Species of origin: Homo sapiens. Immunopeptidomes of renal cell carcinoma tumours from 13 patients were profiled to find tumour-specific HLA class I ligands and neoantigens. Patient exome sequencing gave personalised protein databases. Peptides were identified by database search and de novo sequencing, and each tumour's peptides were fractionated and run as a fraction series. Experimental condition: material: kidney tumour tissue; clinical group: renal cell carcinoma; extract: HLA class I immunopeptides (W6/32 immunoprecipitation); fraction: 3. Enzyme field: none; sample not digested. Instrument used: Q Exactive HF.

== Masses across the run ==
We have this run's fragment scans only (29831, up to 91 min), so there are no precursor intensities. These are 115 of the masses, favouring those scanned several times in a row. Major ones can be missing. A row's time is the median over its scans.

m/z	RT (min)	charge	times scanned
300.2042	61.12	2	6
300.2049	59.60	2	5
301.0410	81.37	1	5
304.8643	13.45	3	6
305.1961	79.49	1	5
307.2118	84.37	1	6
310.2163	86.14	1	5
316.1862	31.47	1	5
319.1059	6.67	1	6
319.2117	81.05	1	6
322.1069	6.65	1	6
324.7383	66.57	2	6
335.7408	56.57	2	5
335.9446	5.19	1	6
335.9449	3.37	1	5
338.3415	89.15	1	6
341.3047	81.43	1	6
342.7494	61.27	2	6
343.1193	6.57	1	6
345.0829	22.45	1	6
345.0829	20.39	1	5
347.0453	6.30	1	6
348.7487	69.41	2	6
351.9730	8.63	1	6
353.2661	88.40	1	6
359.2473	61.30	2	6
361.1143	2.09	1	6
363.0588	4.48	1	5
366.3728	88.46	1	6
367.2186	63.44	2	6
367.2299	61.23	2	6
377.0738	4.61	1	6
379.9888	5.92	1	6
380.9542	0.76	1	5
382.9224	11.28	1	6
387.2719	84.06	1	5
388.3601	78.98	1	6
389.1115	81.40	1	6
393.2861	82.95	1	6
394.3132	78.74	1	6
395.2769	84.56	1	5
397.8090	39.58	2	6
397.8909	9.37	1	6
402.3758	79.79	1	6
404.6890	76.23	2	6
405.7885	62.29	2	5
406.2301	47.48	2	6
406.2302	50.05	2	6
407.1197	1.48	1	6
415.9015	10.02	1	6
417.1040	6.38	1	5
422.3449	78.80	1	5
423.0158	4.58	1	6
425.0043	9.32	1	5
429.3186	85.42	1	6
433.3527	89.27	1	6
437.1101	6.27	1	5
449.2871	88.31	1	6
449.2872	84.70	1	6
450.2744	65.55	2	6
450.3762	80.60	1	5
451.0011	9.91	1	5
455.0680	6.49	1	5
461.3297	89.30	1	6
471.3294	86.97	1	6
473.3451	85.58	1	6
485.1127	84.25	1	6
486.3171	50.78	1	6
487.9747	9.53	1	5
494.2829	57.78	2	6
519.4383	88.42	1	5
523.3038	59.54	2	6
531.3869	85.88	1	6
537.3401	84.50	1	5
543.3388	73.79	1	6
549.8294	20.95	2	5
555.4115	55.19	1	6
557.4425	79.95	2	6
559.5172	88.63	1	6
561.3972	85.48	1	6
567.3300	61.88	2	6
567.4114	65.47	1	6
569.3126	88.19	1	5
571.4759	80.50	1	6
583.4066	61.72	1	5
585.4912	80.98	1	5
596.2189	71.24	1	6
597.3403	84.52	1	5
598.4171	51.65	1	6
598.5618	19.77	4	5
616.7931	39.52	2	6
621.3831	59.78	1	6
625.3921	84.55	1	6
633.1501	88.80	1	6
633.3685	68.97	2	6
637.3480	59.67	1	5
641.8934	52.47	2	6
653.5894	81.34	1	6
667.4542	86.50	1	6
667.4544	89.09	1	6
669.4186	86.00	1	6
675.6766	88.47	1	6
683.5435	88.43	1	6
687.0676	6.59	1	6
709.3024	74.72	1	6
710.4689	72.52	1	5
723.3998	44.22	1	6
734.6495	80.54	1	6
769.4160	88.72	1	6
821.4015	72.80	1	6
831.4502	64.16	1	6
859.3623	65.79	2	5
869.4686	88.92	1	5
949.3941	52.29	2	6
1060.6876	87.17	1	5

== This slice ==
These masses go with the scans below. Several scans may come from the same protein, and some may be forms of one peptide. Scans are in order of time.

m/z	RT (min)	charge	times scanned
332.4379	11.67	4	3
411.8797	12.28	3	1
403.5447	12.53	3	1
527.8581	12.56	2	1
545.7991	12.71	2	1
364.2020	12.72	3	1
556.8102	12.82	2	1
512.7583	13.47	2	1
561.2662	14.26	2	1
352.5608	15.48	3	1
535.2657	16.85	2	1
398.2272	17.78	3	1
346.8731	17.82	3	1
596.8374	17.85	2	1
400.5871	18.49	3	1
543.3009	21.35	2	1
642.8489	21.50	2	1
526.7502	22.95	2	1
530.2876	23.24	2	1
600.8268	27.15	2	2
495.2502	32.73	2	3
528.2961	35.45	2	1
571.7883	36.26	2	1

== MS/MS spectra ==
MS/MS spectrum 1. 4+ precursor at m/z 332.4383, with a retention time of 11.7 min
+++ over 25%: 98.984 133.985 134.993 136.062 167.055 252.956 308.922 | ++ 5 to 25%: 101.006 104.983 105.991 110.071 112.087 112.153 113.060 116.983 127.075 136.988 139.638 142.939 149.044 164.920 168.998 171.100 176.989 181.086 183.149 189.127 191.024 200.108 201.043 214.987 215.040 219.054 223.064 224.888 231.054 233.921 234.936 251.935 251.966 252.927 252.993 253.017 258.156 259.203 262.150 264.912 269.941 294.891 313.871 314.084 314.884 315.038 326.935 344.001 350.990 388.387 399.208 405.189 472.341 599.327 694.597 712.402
Ranked matches:
1) RTM(+15.99)PLLSLHSR - good, 90%
Matched peaks: [(110.07, "H immonium"), (112.09, "R-NH3 immonium"), (200.11, "y3^2+"), (258.16, "b2"), (262.15, "y2"), (399.21, "y3"), (405.19, "b3"), (599.33, "y5"), (712.40, "y6")]

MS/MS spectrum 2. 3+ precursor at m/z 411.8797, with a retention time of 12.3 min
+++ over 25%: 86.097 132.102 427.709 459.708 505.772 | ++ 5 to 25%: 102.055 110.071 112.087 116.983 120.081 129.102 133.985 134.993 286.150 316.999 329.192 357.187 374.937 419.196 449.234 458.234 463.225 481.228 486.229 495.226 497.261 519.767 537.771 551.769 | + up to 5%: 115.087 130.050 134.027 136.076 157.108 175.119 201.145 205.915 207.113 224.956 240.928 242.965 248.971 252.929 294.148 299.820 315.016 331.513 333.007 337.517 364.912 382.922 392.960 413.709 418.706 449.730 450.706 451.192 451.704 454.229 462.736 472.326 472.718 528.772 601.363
Ranked matches:
1) REAEM(+15.99)ERALL - firm, 99%
Matched peaks: [(86.10, "L/I immonium"), (102.06, "E immonium"), (112.09, "R-NH3 immonium"), (132.10, "y1"), (286.15, "b2"), (329.19, "a3"), (357.19, "b3"), (450.71, "b7-H2O^2+"), (451.19, "b7-NH3^2+"), (458.23, "a4"), (459.71, "b7^2+"), (472.33, "y4"), (486.23, "b4"), (495.23, "b8^2+"), (551.77, "b9^2+"), (601.36, "y5")]

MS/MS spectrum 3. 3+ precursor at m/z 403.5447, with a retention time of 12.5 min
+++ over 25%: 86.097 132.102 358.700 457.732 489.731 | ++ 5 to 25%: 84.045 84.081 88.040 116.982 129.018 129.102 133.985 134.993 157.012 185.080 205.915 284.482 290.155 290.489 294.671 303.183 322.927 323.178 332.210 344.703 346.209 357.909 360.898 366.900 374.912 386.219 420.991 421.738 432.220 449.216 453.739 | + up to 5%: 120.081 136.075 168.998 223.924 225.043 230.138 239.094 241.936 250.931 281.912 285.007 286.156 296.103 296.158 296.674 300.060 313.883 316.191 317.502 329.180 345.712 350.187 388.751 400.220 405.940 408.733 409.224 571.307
Ranked matches:
1) RRFQQM(+15.99)DVL - firm, 99%
Matched peaks: [(84.05, "Q-NH3 immonium"), (86.10, "L/I immonium"), (88.04, "D immonium"), (120.08, "F immonium"), (132.10, "y1"), (286.16, "b4-NH3^2+"), (294.67, "b4^2+"), (350.19, "b5-NH3^2+"), (358.70, "b5^2+"), (432.22, "b6^2+"), (489.73, "b7^2+"), (571.31, "b4-NH3")]

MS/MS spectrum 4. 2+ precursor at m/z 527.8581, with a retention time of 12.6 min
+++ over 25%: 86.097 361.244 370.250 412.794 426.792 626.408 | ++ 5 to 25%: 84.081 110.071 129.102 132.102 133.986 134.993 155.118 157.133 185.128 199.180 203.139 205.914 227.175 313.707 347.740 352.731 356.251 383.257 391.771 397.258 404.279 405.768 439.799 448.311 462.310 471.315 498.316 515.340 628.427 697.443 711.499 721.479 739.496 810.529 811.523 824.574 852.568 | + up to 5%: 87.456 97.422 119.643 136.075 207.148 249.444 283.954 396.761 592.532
Ranked matches:
1) KRNVKLIAL - firm, 99%
Matched peaks: [(84.08, "K-NH3 immonium"), (86.10, "L/I immonium"), (132.10, "y1"), (185.13, "y2-H2O"), (199.18, "int. LI-CO"), (203.14, "y2"), (227.18, "int. LI"), (313.71, "b5^2+"), (361.24, "b6-H2O^2+"), (370.25, "b6^2+"), (426.79, "b7^2+"), (462.31, "b8^2+"), (498.32, "b4"), (626.41, "b5"), (711.50, "a6"), (721.48, "b6-H2O"), (739.50, "b6"), (852.57, "b7")]

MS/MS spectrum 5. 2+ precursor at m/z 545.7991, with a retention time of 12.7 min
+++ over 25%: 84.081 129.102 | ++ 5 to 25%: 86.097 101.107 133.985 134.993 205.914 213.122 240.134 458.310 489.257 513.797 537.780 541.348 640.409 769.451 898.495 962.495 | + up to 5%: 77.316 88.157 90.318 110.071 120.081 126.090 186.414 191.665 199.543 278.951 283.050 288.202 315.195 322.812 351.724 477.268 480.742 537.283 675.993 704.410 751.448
Ranked matches:
1) KEEVM(+15.99)AVRL - good, 90%
Matched peaks: [(84.08, "K-NH3 immonium"), (86.10, "L/I immonium"), (101.11, "a1"), (240.13, "b2-H2O"), (288.20, "y2"), (458.31, "y4"), (513.80, "prec-CH4SO^2+"), (537.28, "prec-NH3^2+"), (537.78, "prec-NH3^2+ 13C"), (541.35, "y5-CH4SO"), (704.41, "y6"), (769.45, "y7-CH4SO"), (898.50, "y8-CH4SO"), (962.50, "y8")]

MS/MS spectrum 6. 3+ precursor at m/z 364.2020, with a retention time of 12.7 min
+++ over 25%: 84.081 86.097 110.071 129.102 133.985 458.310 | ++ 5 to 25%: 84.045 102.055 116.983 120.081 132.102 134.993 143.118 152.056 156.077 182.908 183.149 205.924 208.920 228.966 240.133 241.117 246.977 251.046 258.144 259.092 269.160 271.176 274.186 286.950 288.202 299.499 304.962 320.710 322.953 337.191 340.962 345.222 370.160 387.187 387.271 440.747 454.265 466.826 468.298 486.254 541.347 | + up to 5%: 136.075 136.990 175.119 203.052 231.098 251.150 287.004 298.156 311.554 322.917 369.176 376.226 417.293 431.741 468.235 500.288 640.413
Ranked matches:
1) KEEVM(+15.99)AVRL - firm, 99%
Matched peaks: [(84.05, "E-H2O immonium"), (84.08, "K-NH3 immonium"), (86.10, "L/I immonium"), (102.06, "E immonium"), (132.10, "y1"), (240.13, "b2-H2O"), (241.12, "b2-NH3"), (258.14, "b2"), (271.18, "y2-NH3"), (288.20, "y2"), (369.18, "b3-H2O"), (370.16, "b3-NH3"), (387.19, "b3"), (387.27, "y3"), (458.31, "y4"), (486.25, "b4"), (541.35, "y5-CH4SO"), (640.41, "y6-CH4SO")]

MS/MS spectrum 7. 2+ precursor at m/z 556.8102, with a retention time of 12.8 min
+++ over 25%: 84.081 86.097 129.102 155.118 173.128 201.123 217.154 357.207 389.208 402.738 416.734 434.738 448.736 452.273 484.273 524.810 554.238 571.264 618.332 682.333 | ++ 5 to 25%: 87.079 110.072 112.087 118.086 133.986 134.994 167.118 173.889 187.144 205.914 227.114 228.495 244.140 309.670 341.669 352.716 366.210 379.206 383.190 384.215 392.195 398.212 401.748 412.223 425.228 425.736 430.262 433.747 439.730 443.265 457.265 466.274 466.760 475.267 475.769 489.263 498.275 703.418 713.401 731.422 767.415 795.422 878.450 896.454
Ranked matches:
1) SRYM(+15.99)KLTVV - firm, 99%
Matched peaks: [(84.08, "K-NH3 immonium"), (86.10, "L/I immonium"), (112.09, "R-NH3 immonium"), (118.09, "y1"), (217.15, "y2"), (227.11, "b2-NH3"), (244.14, "b2"), (341.67, "b5^2+"), (379.21, "a3"), (389.21, "b6-H2O^2+"), (398.21, "b6^2+"), (439.73, "b7-H2O^2+"), (448.74, "b7^2+"), (489.26, "b8-H2O^2+"), (498.28, "b8^2+"), (524.81, "prec-CH4SO^2+"), (554.24, "b4"), (618.33, "b5-CH4SO"), (682.33, "b5"), (731.42, "b6-CH4SO"), (795.42, "b6"), (878.45, "b7-H2O")]

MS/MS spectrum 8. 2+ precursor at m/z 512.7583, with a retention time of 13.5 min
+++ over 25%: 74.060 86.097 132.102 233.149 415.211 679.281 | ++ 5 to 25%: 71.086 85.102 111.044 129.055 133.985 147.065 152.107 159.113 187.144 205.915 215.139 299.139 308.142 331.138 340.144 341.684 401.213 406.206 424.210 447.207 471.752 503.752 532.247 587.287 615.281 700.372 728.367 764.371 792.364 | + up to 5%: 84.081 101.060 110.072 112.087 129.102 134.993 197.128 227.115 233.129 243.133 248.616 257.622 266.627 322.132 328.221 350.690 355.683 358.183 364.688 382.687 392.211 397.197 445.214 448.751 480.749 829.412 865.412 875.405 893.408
Ranked matches:
1) SRNSSM(+15.99)LTL - firm, 99%
Matched peaks: [(74.06, "T immonium"), (86.10, "L/I immonium"), (112.09, "R-NH3 immonium"), (132.10, "y1"), (215.14, "y2-H2O"), (227.12, "b2-NH3"), (233.15, "y2"), (257.62, "b5-H2O^2+"), (266.63, "b5^2+"), (328.22, "y3-H2O"), (331.14, "b6-H2O^2+"), (340.14, "b6^2+"), (358.18, "b3"), (445.21, "b4"), (447.21, "b8^2+"), (503.75, "prec-H2O^2+"), (532.25, "b5"), (615.28, "b6-CH4SO"), (679.28, "b6"), (728.37, "b7-CH4SO"), (764.37, "a7"), (792.36, "b7"), (829.41, "b8-CH4SO"), (865.41, "a8"), (875.41, "b8-H2O"), (893.41, "b8")]

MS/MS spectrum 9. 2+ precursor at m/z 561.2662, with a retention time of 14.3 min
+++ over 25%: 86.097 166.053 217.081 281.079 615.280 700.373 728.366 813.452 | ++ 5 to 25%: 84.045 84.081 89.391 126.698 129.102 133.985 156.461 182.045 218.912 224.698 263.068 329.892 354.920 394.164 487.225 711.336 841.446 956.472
Ranked matches:
1) QRSDQLLDM(+15.99) - firm, 99%
Matched peaks: [(84.05, "Q-NH3 immonium"), (86.10, "L/I immonium"), (166.05, "y1"), (217.08, "y2-CH4SO"), (263.07, "y2-H2O"), (281.08, "y2"), (394.16, "y3"), (487.23, "b4"), (615.28, "b5"), (700.37, "a6"), (711.34, "b6-NH3"), (728.37, "b6"), (813.45, "a7"), (841.45, "b7"), (956.47, "b8")]

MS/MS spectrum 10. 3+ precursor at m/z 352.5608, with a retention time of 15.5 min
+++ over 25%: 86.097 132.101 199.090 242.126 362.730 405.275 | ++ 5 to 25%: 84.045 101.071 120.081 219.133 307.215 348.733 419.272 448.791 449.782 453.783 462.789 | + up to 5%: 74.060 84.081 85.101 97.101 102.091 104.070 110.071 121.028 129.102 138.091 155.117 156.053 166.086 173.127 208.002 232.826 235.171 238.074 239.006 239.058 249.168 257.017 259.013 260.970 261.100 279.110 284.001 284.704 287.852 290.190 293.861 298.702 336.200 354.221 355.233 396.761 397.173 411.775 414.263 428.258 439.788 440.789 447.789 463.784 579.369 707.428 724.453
Ranked matches:
1) LRRAVQLSL - firm, 99%
Matched peaks: [(84.05, "Q-NH3 immonium"), (86.10, "L/I immonium"), (101.07, "Q immonium"), (132.10, "y1"), (219.13, "y2"), (249.17, "b4^2+"), (290.19, "b5-NH3^2+"), (298.70, "b5^2+"), (354.22, "b6-NH3^2+"), (362.73, "b6^2+"), (419.27, "b7^2+"), (453.78, "b8-H2O^2+"), (462.79, "b8^2+"), (579.37, "b5-NH3"), (707.43, "b6-NH3"), (724.45, "b6")]

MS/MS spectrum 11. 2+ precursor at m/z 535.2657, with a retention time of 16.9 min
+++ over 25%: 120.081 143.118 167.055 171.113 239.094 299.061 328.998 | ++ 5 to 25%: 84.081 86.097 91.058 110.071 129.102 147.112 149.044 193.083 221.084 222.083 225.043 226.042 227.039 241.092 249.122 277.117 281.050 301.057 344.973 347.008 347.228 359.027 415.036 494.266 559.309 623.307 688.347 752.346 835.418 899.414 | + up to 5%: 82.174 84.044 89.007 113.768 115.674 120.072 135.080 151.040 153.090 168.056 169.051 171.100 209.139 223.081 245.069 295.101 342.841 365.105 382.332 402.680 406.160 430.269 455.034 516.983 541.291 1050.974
Ranked matches:
1) AVFEEM(+15.99)SLK - firm, 99%
Matched peaks: [(84.04, "E-H2O immonium"), (84.08, "K-NH3 immonium"), (86.10, "L/I immonium"), (120.08, "F immonium"), (129.10, "y1-H2O"), (143.12, "a2"), (147.11, "y1"), (171.11, "b2"), (347.23, "y3"), (406.16, "int. FEE"), (494.27, "y4"), (559.31, "y5-CH4SO"), (623.31, "y5"), (688.35, "y6-CH4SO"), (752.35, "y6"), (835.42, "y7-CH4SO"), (899.41, "y7")]

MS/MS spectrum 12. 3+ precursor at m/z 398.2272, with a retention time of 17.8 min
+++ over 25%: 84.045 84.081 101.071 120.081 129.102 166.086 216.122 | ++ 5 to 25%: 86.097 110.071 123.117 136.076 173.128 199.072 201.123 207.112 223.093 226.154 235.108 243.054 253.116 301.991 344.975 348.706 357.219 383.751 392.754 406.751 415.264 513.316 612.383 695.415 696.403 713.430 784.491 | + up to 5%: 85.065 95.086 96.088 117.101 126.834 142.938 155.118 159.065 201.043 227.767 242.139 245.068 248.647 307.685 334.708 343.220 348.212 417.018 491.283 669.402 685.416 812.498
Ranked matches:
1) KRLDVTVQSF - firm, 99%
Matched peaks: [(84.05, "Q-NH3 immonium"), (84.08, "K-NH3 immonium"), (86.10, "L/I immonium"), (101.07, "Q immonium"), (120.08, "F immonium"), (166.09, "y1"), (173.13, "int. VT-CO"), (201.12, "int. VT"), (235.11, "y2-H2O"), (248.65, "b4-NH3^2+"), (253.12, "y2"), (348.21, "b6-H2O^2+"), (348.71, "b6-NH3^2+"), (357.22, "b6^2+"), (406.75, "b7^2+"), (513.32, "b4"), (612.38, "b5"), (695.42, "b6-H2O"), (696.40, "b6-NH3"), (713.43, "b6"), (812.50, "b7")]

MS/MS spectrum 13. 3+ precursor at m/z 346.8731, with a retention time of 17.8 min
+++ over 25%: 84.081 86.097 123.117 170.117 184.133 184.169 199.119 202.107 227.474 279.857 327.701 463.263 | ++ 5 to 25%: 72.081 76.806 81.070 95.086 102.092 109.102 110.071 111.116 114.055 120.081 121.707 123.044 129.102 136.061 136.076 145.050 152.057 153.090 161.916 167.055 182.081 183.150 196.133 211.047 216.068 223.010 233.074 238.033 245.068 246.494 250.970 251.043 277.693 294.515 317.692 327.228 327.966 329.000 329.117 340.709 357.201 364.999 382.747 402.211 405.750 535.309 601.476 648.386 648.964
Ranked matches: unassigned

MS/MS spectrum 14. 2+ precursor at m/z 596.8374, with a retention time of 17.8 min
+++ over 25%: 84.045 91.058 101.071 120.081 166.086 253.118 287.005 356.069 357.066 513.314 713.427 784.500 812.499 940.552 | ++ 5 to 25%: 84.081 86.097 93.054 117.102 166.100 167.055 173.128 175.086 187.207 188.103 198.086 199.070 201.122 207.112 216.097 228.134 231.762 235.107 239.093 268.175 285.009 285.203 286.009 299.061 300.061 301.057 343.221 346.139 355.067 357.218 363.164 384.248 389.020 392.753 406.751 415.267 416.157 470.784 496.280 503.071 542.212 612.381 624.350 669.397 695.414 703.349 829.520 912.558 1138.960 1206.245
The same neutral mass as scan 12, in a different charge state and at about the same time. The peaks in common include that scan's b4, b5, b6, b6^2+, b7, b7^2+, y1 and y2.
Ranked matches:
1) KRLDVTVQSF - firm, 99%
Matched peaks: [(84.05, "Q-NH3 immonium"), (84.08, "K-NH3 immonium"), (86.10, "L/I immonium"), (101.07, "Q immonium"), (120.08, "F immonium"), (166.09, "y1"), (173.13, "int. VT-CO"), (188.10, "int. QS-CO"), (198.09, "int. QS-H2O"), (201.12, "int. VT"), (216.10, "int. QS"), (228.13, "int. VQ"), (235.11, "y2-H2O"), (253.12, "y2"), (268.18, "b2-NH3"), (285.20, "b2"), (357.22, "b6^2+"), (363.16, "y3-H2O"), (406.75, "b7^2+"), (470.78, "b8^2+"), (513.31, "b4"), (612.38, "b5"), (695.41, "b6-H2O"), (713.43, "b6"), (784.50, "a7"), (812.50, "b7"), (912.56, "a8"), (940.55, "b8")]

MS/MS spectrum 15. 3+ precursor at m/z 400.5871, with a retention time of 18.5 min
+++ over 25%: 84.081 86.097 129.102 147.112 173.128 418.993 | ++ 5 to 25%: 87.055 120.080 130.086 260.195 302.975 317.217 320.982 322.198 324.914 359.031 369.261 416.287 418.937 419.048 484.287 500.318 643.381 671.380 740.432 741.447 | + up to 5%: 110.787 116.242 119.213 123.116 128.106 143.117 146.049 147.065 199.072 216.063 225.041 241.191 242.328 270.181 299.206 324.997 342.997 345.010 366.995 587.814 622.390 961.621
Ranked matches:
1) SINRSLIVGLK - firm, 99%
Matched peaks: [(84.08, "K-NH3 immonium"), (86.10, "L/I immonium"), (87.06, "N immonium"), (129.10, "y1-H2O"), (130.09, "y1-NH3"), (147.11, "y1"), (173.13, "a2"), (260.20, "y2"), (270.18, "int. IVG"), (299.21, "y3-H2O"), (317.22, "y3"), (416.29, "y4"), (500.32, "y9^2+"), (671.38, "b6")]

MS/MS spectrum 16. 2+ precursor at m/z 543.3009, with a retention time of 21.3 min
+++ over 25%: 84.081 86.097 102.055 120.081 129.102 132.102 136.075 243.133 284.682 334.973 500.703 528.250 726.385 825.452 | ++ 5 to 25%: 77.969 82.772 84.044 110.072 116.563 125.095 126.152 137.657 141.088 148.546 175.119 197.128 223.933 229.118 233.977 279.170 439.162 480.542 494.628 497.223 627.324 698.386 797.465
Ranked matches:
1) QRNEVVVEL - good, 90%
Matched peaks: [(84.04, "E-H2O immonium"), (86.10, "L/I immonium"), (102.06, "E immonium"), (132.10, "y1"), (243.13, "y2-H2O"), (528.25, "b4"), (627.32, "b5"), (698.39, "a6"), (726.39, "b6"), (797.47, "a7"), (825.45, "b7")]

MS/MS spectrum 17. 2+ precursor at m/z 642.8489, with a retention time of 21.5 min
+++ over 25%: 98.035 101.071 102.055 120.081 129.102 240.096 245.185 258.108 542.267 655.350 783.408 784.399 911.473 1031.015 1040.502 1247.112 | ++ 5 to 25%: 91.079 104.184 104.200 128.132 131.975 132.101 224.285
Ranked matches:
1) REQQLQQELL - firm, 99%
Matched peaks: [(101.07, "Q immonium"), (102.06, "E immonium"), (132.10, "y1"), (240.10, "int. EQ-H2O"), (245.19, "y2"), (258.11, "int. EQ"), (542.27, "b4"), (655.35, "b5"), (783.41, "b6"), (911.47, "b7"), (1040.50, "b8")]

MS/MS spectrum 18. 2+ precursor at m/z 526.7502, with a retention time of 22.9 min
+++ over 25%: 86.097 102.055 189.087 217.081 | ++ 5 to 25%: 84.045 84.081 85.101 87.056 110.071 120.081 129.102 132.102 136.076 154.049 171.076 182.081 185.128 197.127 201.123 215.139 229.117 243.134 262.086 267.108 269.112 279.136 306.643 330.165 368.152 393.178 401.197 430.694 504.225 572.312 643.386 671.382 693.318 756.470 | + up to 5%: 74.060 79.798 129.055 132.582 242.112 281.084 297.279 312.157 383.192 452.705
Ranked matches:
1) SELASTANM(+15.99)L - good, 95%
Matched peaks: [(74.06, "T immonium"), (84.05, "E-H2O immonium"), (86.10, "L/I immonium"), (87.06, "N immonium"), (102.06, "E immonium"), (132.10, "y1"), (189.09, "a2"), (215.14, "y2-CH4SO"), (217.08, "b2"), (279.14, "y2"), (312.16, "b3-H2O"), (330.17, "b3"), (383.19, "b4-H2O"), (393.18, "y3"), (401.20, "b4")]

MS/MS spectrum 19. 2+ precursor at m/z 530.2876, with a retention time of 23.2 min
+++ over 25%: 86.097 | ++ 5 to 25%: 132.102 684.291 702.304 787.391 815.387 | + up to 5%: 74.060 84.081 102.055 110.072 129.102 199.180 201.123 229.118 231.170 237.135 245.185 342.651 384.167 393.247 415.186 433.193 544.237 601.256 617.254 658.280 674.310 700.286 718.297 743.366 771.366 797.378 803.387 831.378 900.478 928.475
Ranked matches:
1) REEEGTLII - firm, 99%
Matched peaks: [(74.06, "T immonium"), (86.10, "L/I immonium"), (102.06, "E immonium"), (132.10, "y1"), (245.19, "y2"), (342.65, "b6-H2O^2+"), (544.24, "b4"), (601.26, "b5"), (674.31, "a6"), (684.29, "b6-H2O"), (702.30, "b6"), (787.39, "a7"), (797.38, "b7-H2O"), (815.39, "b7"), (900.48, "a8"), (928.48, "b8")]

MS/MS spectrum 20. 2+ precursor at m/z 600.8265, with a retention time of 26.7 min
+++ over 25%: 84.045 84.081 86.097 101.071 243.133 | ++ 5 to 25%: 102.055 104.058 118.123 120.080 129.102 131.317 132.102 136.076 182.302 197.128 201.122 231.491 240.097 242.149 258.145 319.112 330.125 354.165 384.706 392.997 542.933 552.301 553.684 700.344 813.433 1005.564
Ranked matches:
1) KELEAEIQQL - good, 90%
Matched peaks: [(84.05, "E-H2O immonium"), (84.08, "K-NH3 immonium"), (86.10, "L/I immonium"), (101.07, "Q immonium"), (102.06, "E immonium"), (132.10, "y1"), (242.15, "y2-H2O"), (243.13, "y2-NH3"), (258.15, "b2"), (700.34, "b6"), (813.43, "b7")]

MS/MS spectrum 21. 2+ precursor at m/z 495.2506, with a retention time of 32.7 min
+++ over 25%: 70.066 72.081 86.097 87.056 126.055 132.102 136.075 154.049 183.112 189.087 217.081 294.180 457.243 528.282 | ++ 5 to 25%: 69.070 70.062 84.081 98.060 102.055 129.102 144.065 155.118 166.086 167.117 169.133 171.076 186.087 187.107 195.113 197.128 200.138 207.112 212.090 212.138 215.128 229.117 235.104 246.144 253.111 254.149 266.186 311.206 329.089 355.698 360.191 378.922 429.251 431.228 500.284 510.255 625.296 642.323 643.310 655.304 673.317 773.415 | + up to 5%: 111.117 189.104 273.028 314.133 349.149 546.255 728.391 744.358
Ranked matches:
1) SEPPVYANL - firm, 99%
Matched peaks: [(70.07, "P immonium"), (72.08, "V immonium"), (86.10, "L/I immonium"), (87.06, "N immonium"), (102.06, "E immonium"), (132.10, "y1"), (136.08, "Y immonium"), (167.12, "int. PP-CO"), (169.13, "int. PV-CO"), (186.09, "int. AN"), (189.09, "a2"), (195.11, "int. PP"), (197.13, "int. PV"), (217.08, "b2"), (229.12, "y2-NH3"), (246.14, "y2"), (294.18, "int. PPV"), (314.13, "b3"), (349.15, "int. YAN"), (360.19, "int. PVY"), (431.23, "int. PVYA"), (457.24, "int. PPVY"), (510.26, "b5"), (528.28, "int. PPVYA"), (642.32, "int. PPVYAN"), (655.30, "b6-H2O"), (673.32, "b6"), (744.36, "b7"), (773.42, "y7")]

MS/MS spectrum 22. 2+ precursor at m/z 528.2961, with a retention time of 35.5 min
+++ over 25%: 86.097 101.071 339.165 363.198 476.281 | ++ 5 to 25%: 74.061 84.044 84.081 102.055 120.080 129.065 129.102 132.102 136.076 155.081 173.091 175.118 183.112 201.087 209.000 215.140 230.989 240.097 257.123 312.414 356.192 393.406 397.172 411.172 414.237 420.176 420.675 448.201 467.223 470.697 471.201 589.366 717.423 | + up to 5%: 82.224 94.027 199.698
Ranked matches:
1) (-17.03)-QVQQILTSR - firm, 99%
Matched peaks: [(74.06, "T immonium"), (84.04, "a1"), (86.10, "L/I immonium"), (101.07, "Q immonium"), (175.12, "y1"), (183.11, "a2"), (215.14, "int. LT"), (257.12, "int. QQ"), (339.17, "b3"), (356.19, "int. VQQ"), (363.20, "y3"), (414.24, "y7-H2O^2+"), (467.22, "b4"), (476.28, "y4"), (589.37, "y5"), (717.42, "y6")]

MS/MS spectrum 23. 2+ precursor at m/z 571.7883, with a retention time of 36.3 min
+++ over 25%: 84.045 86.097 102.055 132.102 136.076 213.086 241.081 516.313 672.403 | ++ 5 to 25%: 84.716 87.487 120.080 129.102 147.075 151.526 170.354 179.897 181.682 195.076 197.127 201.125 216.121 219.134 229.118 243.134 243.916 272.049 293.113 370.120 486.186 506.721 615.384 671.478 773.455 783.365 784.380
Ranked matches:
1) (-17.03)-QEETGVRVEL - firm, 99%
Matched peaks: [(84.05, "a1"), (86.10, "L/I immonium"), (102.06, "E immonium"), (132.10, "y1"), (201.13, "int. VE-CO"), (213.09, "a2"), (229.12, "int. VE"), (241.08, "b2"), (243.13, "y2-H2O"), (370.12, "b3"), (516.31, "y4"), (615.38, "y5"), (672.40, "y6"), (773.46, "y7"), (783.37, "b7")]

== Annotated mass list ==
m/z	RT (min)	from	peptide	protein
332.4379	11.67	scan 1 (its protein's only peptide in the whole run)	RTM(+15.99)PLLSLHSR	OAZ1 (rests on one peptide)
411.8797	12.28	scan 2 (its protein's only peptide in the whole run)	REAEM(+15.99)ERALL	PHLDB1 (rests on one peptide)
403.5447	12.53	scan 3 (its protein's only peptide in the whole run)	RRFQQM(+15.99)DVL	MAP4K4 (or a close relative) (rests on one peptide)
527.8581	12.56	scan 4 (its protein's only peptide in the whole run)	KRNVKLIAL	PRDX6 (rests on one peptide)
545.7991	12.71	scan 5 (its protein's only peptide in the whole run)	KEEVM(+15.99)AVRL	EVI5L (or a close relative) (rests on one peptide)
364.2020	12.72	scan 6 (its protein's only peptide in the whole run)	KEEVM(+15.99)AVRL	EVI5L (or a close relative) (rests on one peptide)
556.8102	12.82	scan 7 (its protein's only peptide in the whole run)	SRYM(+15.99)KLTVV	SEC24C (rests on one peptide)
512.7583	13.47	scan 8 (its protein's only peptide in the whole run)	SRNSSM(+15.99)LTL	USP18 (rests on one peptide)
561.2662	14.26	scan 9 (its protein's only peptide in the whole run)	QRSDQLLDM(+15.99)	VAMP5 (rests on one peptide)
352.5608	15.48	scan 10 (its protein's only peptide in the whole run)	LRRAVQLSL	PARP14 (rests on one peptide)
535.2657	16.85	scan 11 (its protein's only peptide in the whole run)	AVFEEM(+15.99)SLK	EHHADH (rests on one peptide)
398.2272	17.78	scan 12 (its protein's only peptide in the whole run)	KRLDVTVQSF	FAM98A (or a close relative) (rests on one peptide)
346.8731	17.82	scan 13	no label	-
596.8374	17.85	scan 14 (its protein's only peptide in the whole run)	KRLDVTVQSF	FAM98A (or a close relative) (rests on one peptide)
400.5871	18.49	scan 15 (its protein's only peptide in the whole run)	SINRSLIVGLK	TGM2 (rests on one peptide)
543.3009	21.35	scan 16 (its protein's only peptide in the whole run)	QRNEVVVEL	KPNA4 (rests on one peptide)
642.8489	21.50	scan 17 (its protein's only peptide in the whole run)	REQQLQQELL	HDAC4 (or a close relative) (rests on one peptide)
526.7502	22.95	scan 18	SELASTANM(+15.99)L	JUN
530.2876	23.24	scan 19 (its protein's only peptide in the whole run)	REEEGTLII	RASSF4 (rests on one peptide)
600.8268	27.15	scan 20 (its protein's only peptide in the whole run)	KELEAEIQQL	DIAPH2 (rests on one peptide)
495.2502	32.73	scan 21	SEPPVYANL	JUN
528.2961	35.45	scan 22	(-17.03)-QVQQILTSR	PIAS3
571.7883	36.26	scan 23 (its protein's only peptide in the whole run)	(-17.03)-QEETGVRVEL	WNK1 (rests on one peptide)

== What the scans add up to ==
- Scans 18 and 21: 2 peptides of Transcription factor Jun (JUN, P05412). These scans cover residues 165-173 and 292-301 of its 331 residues.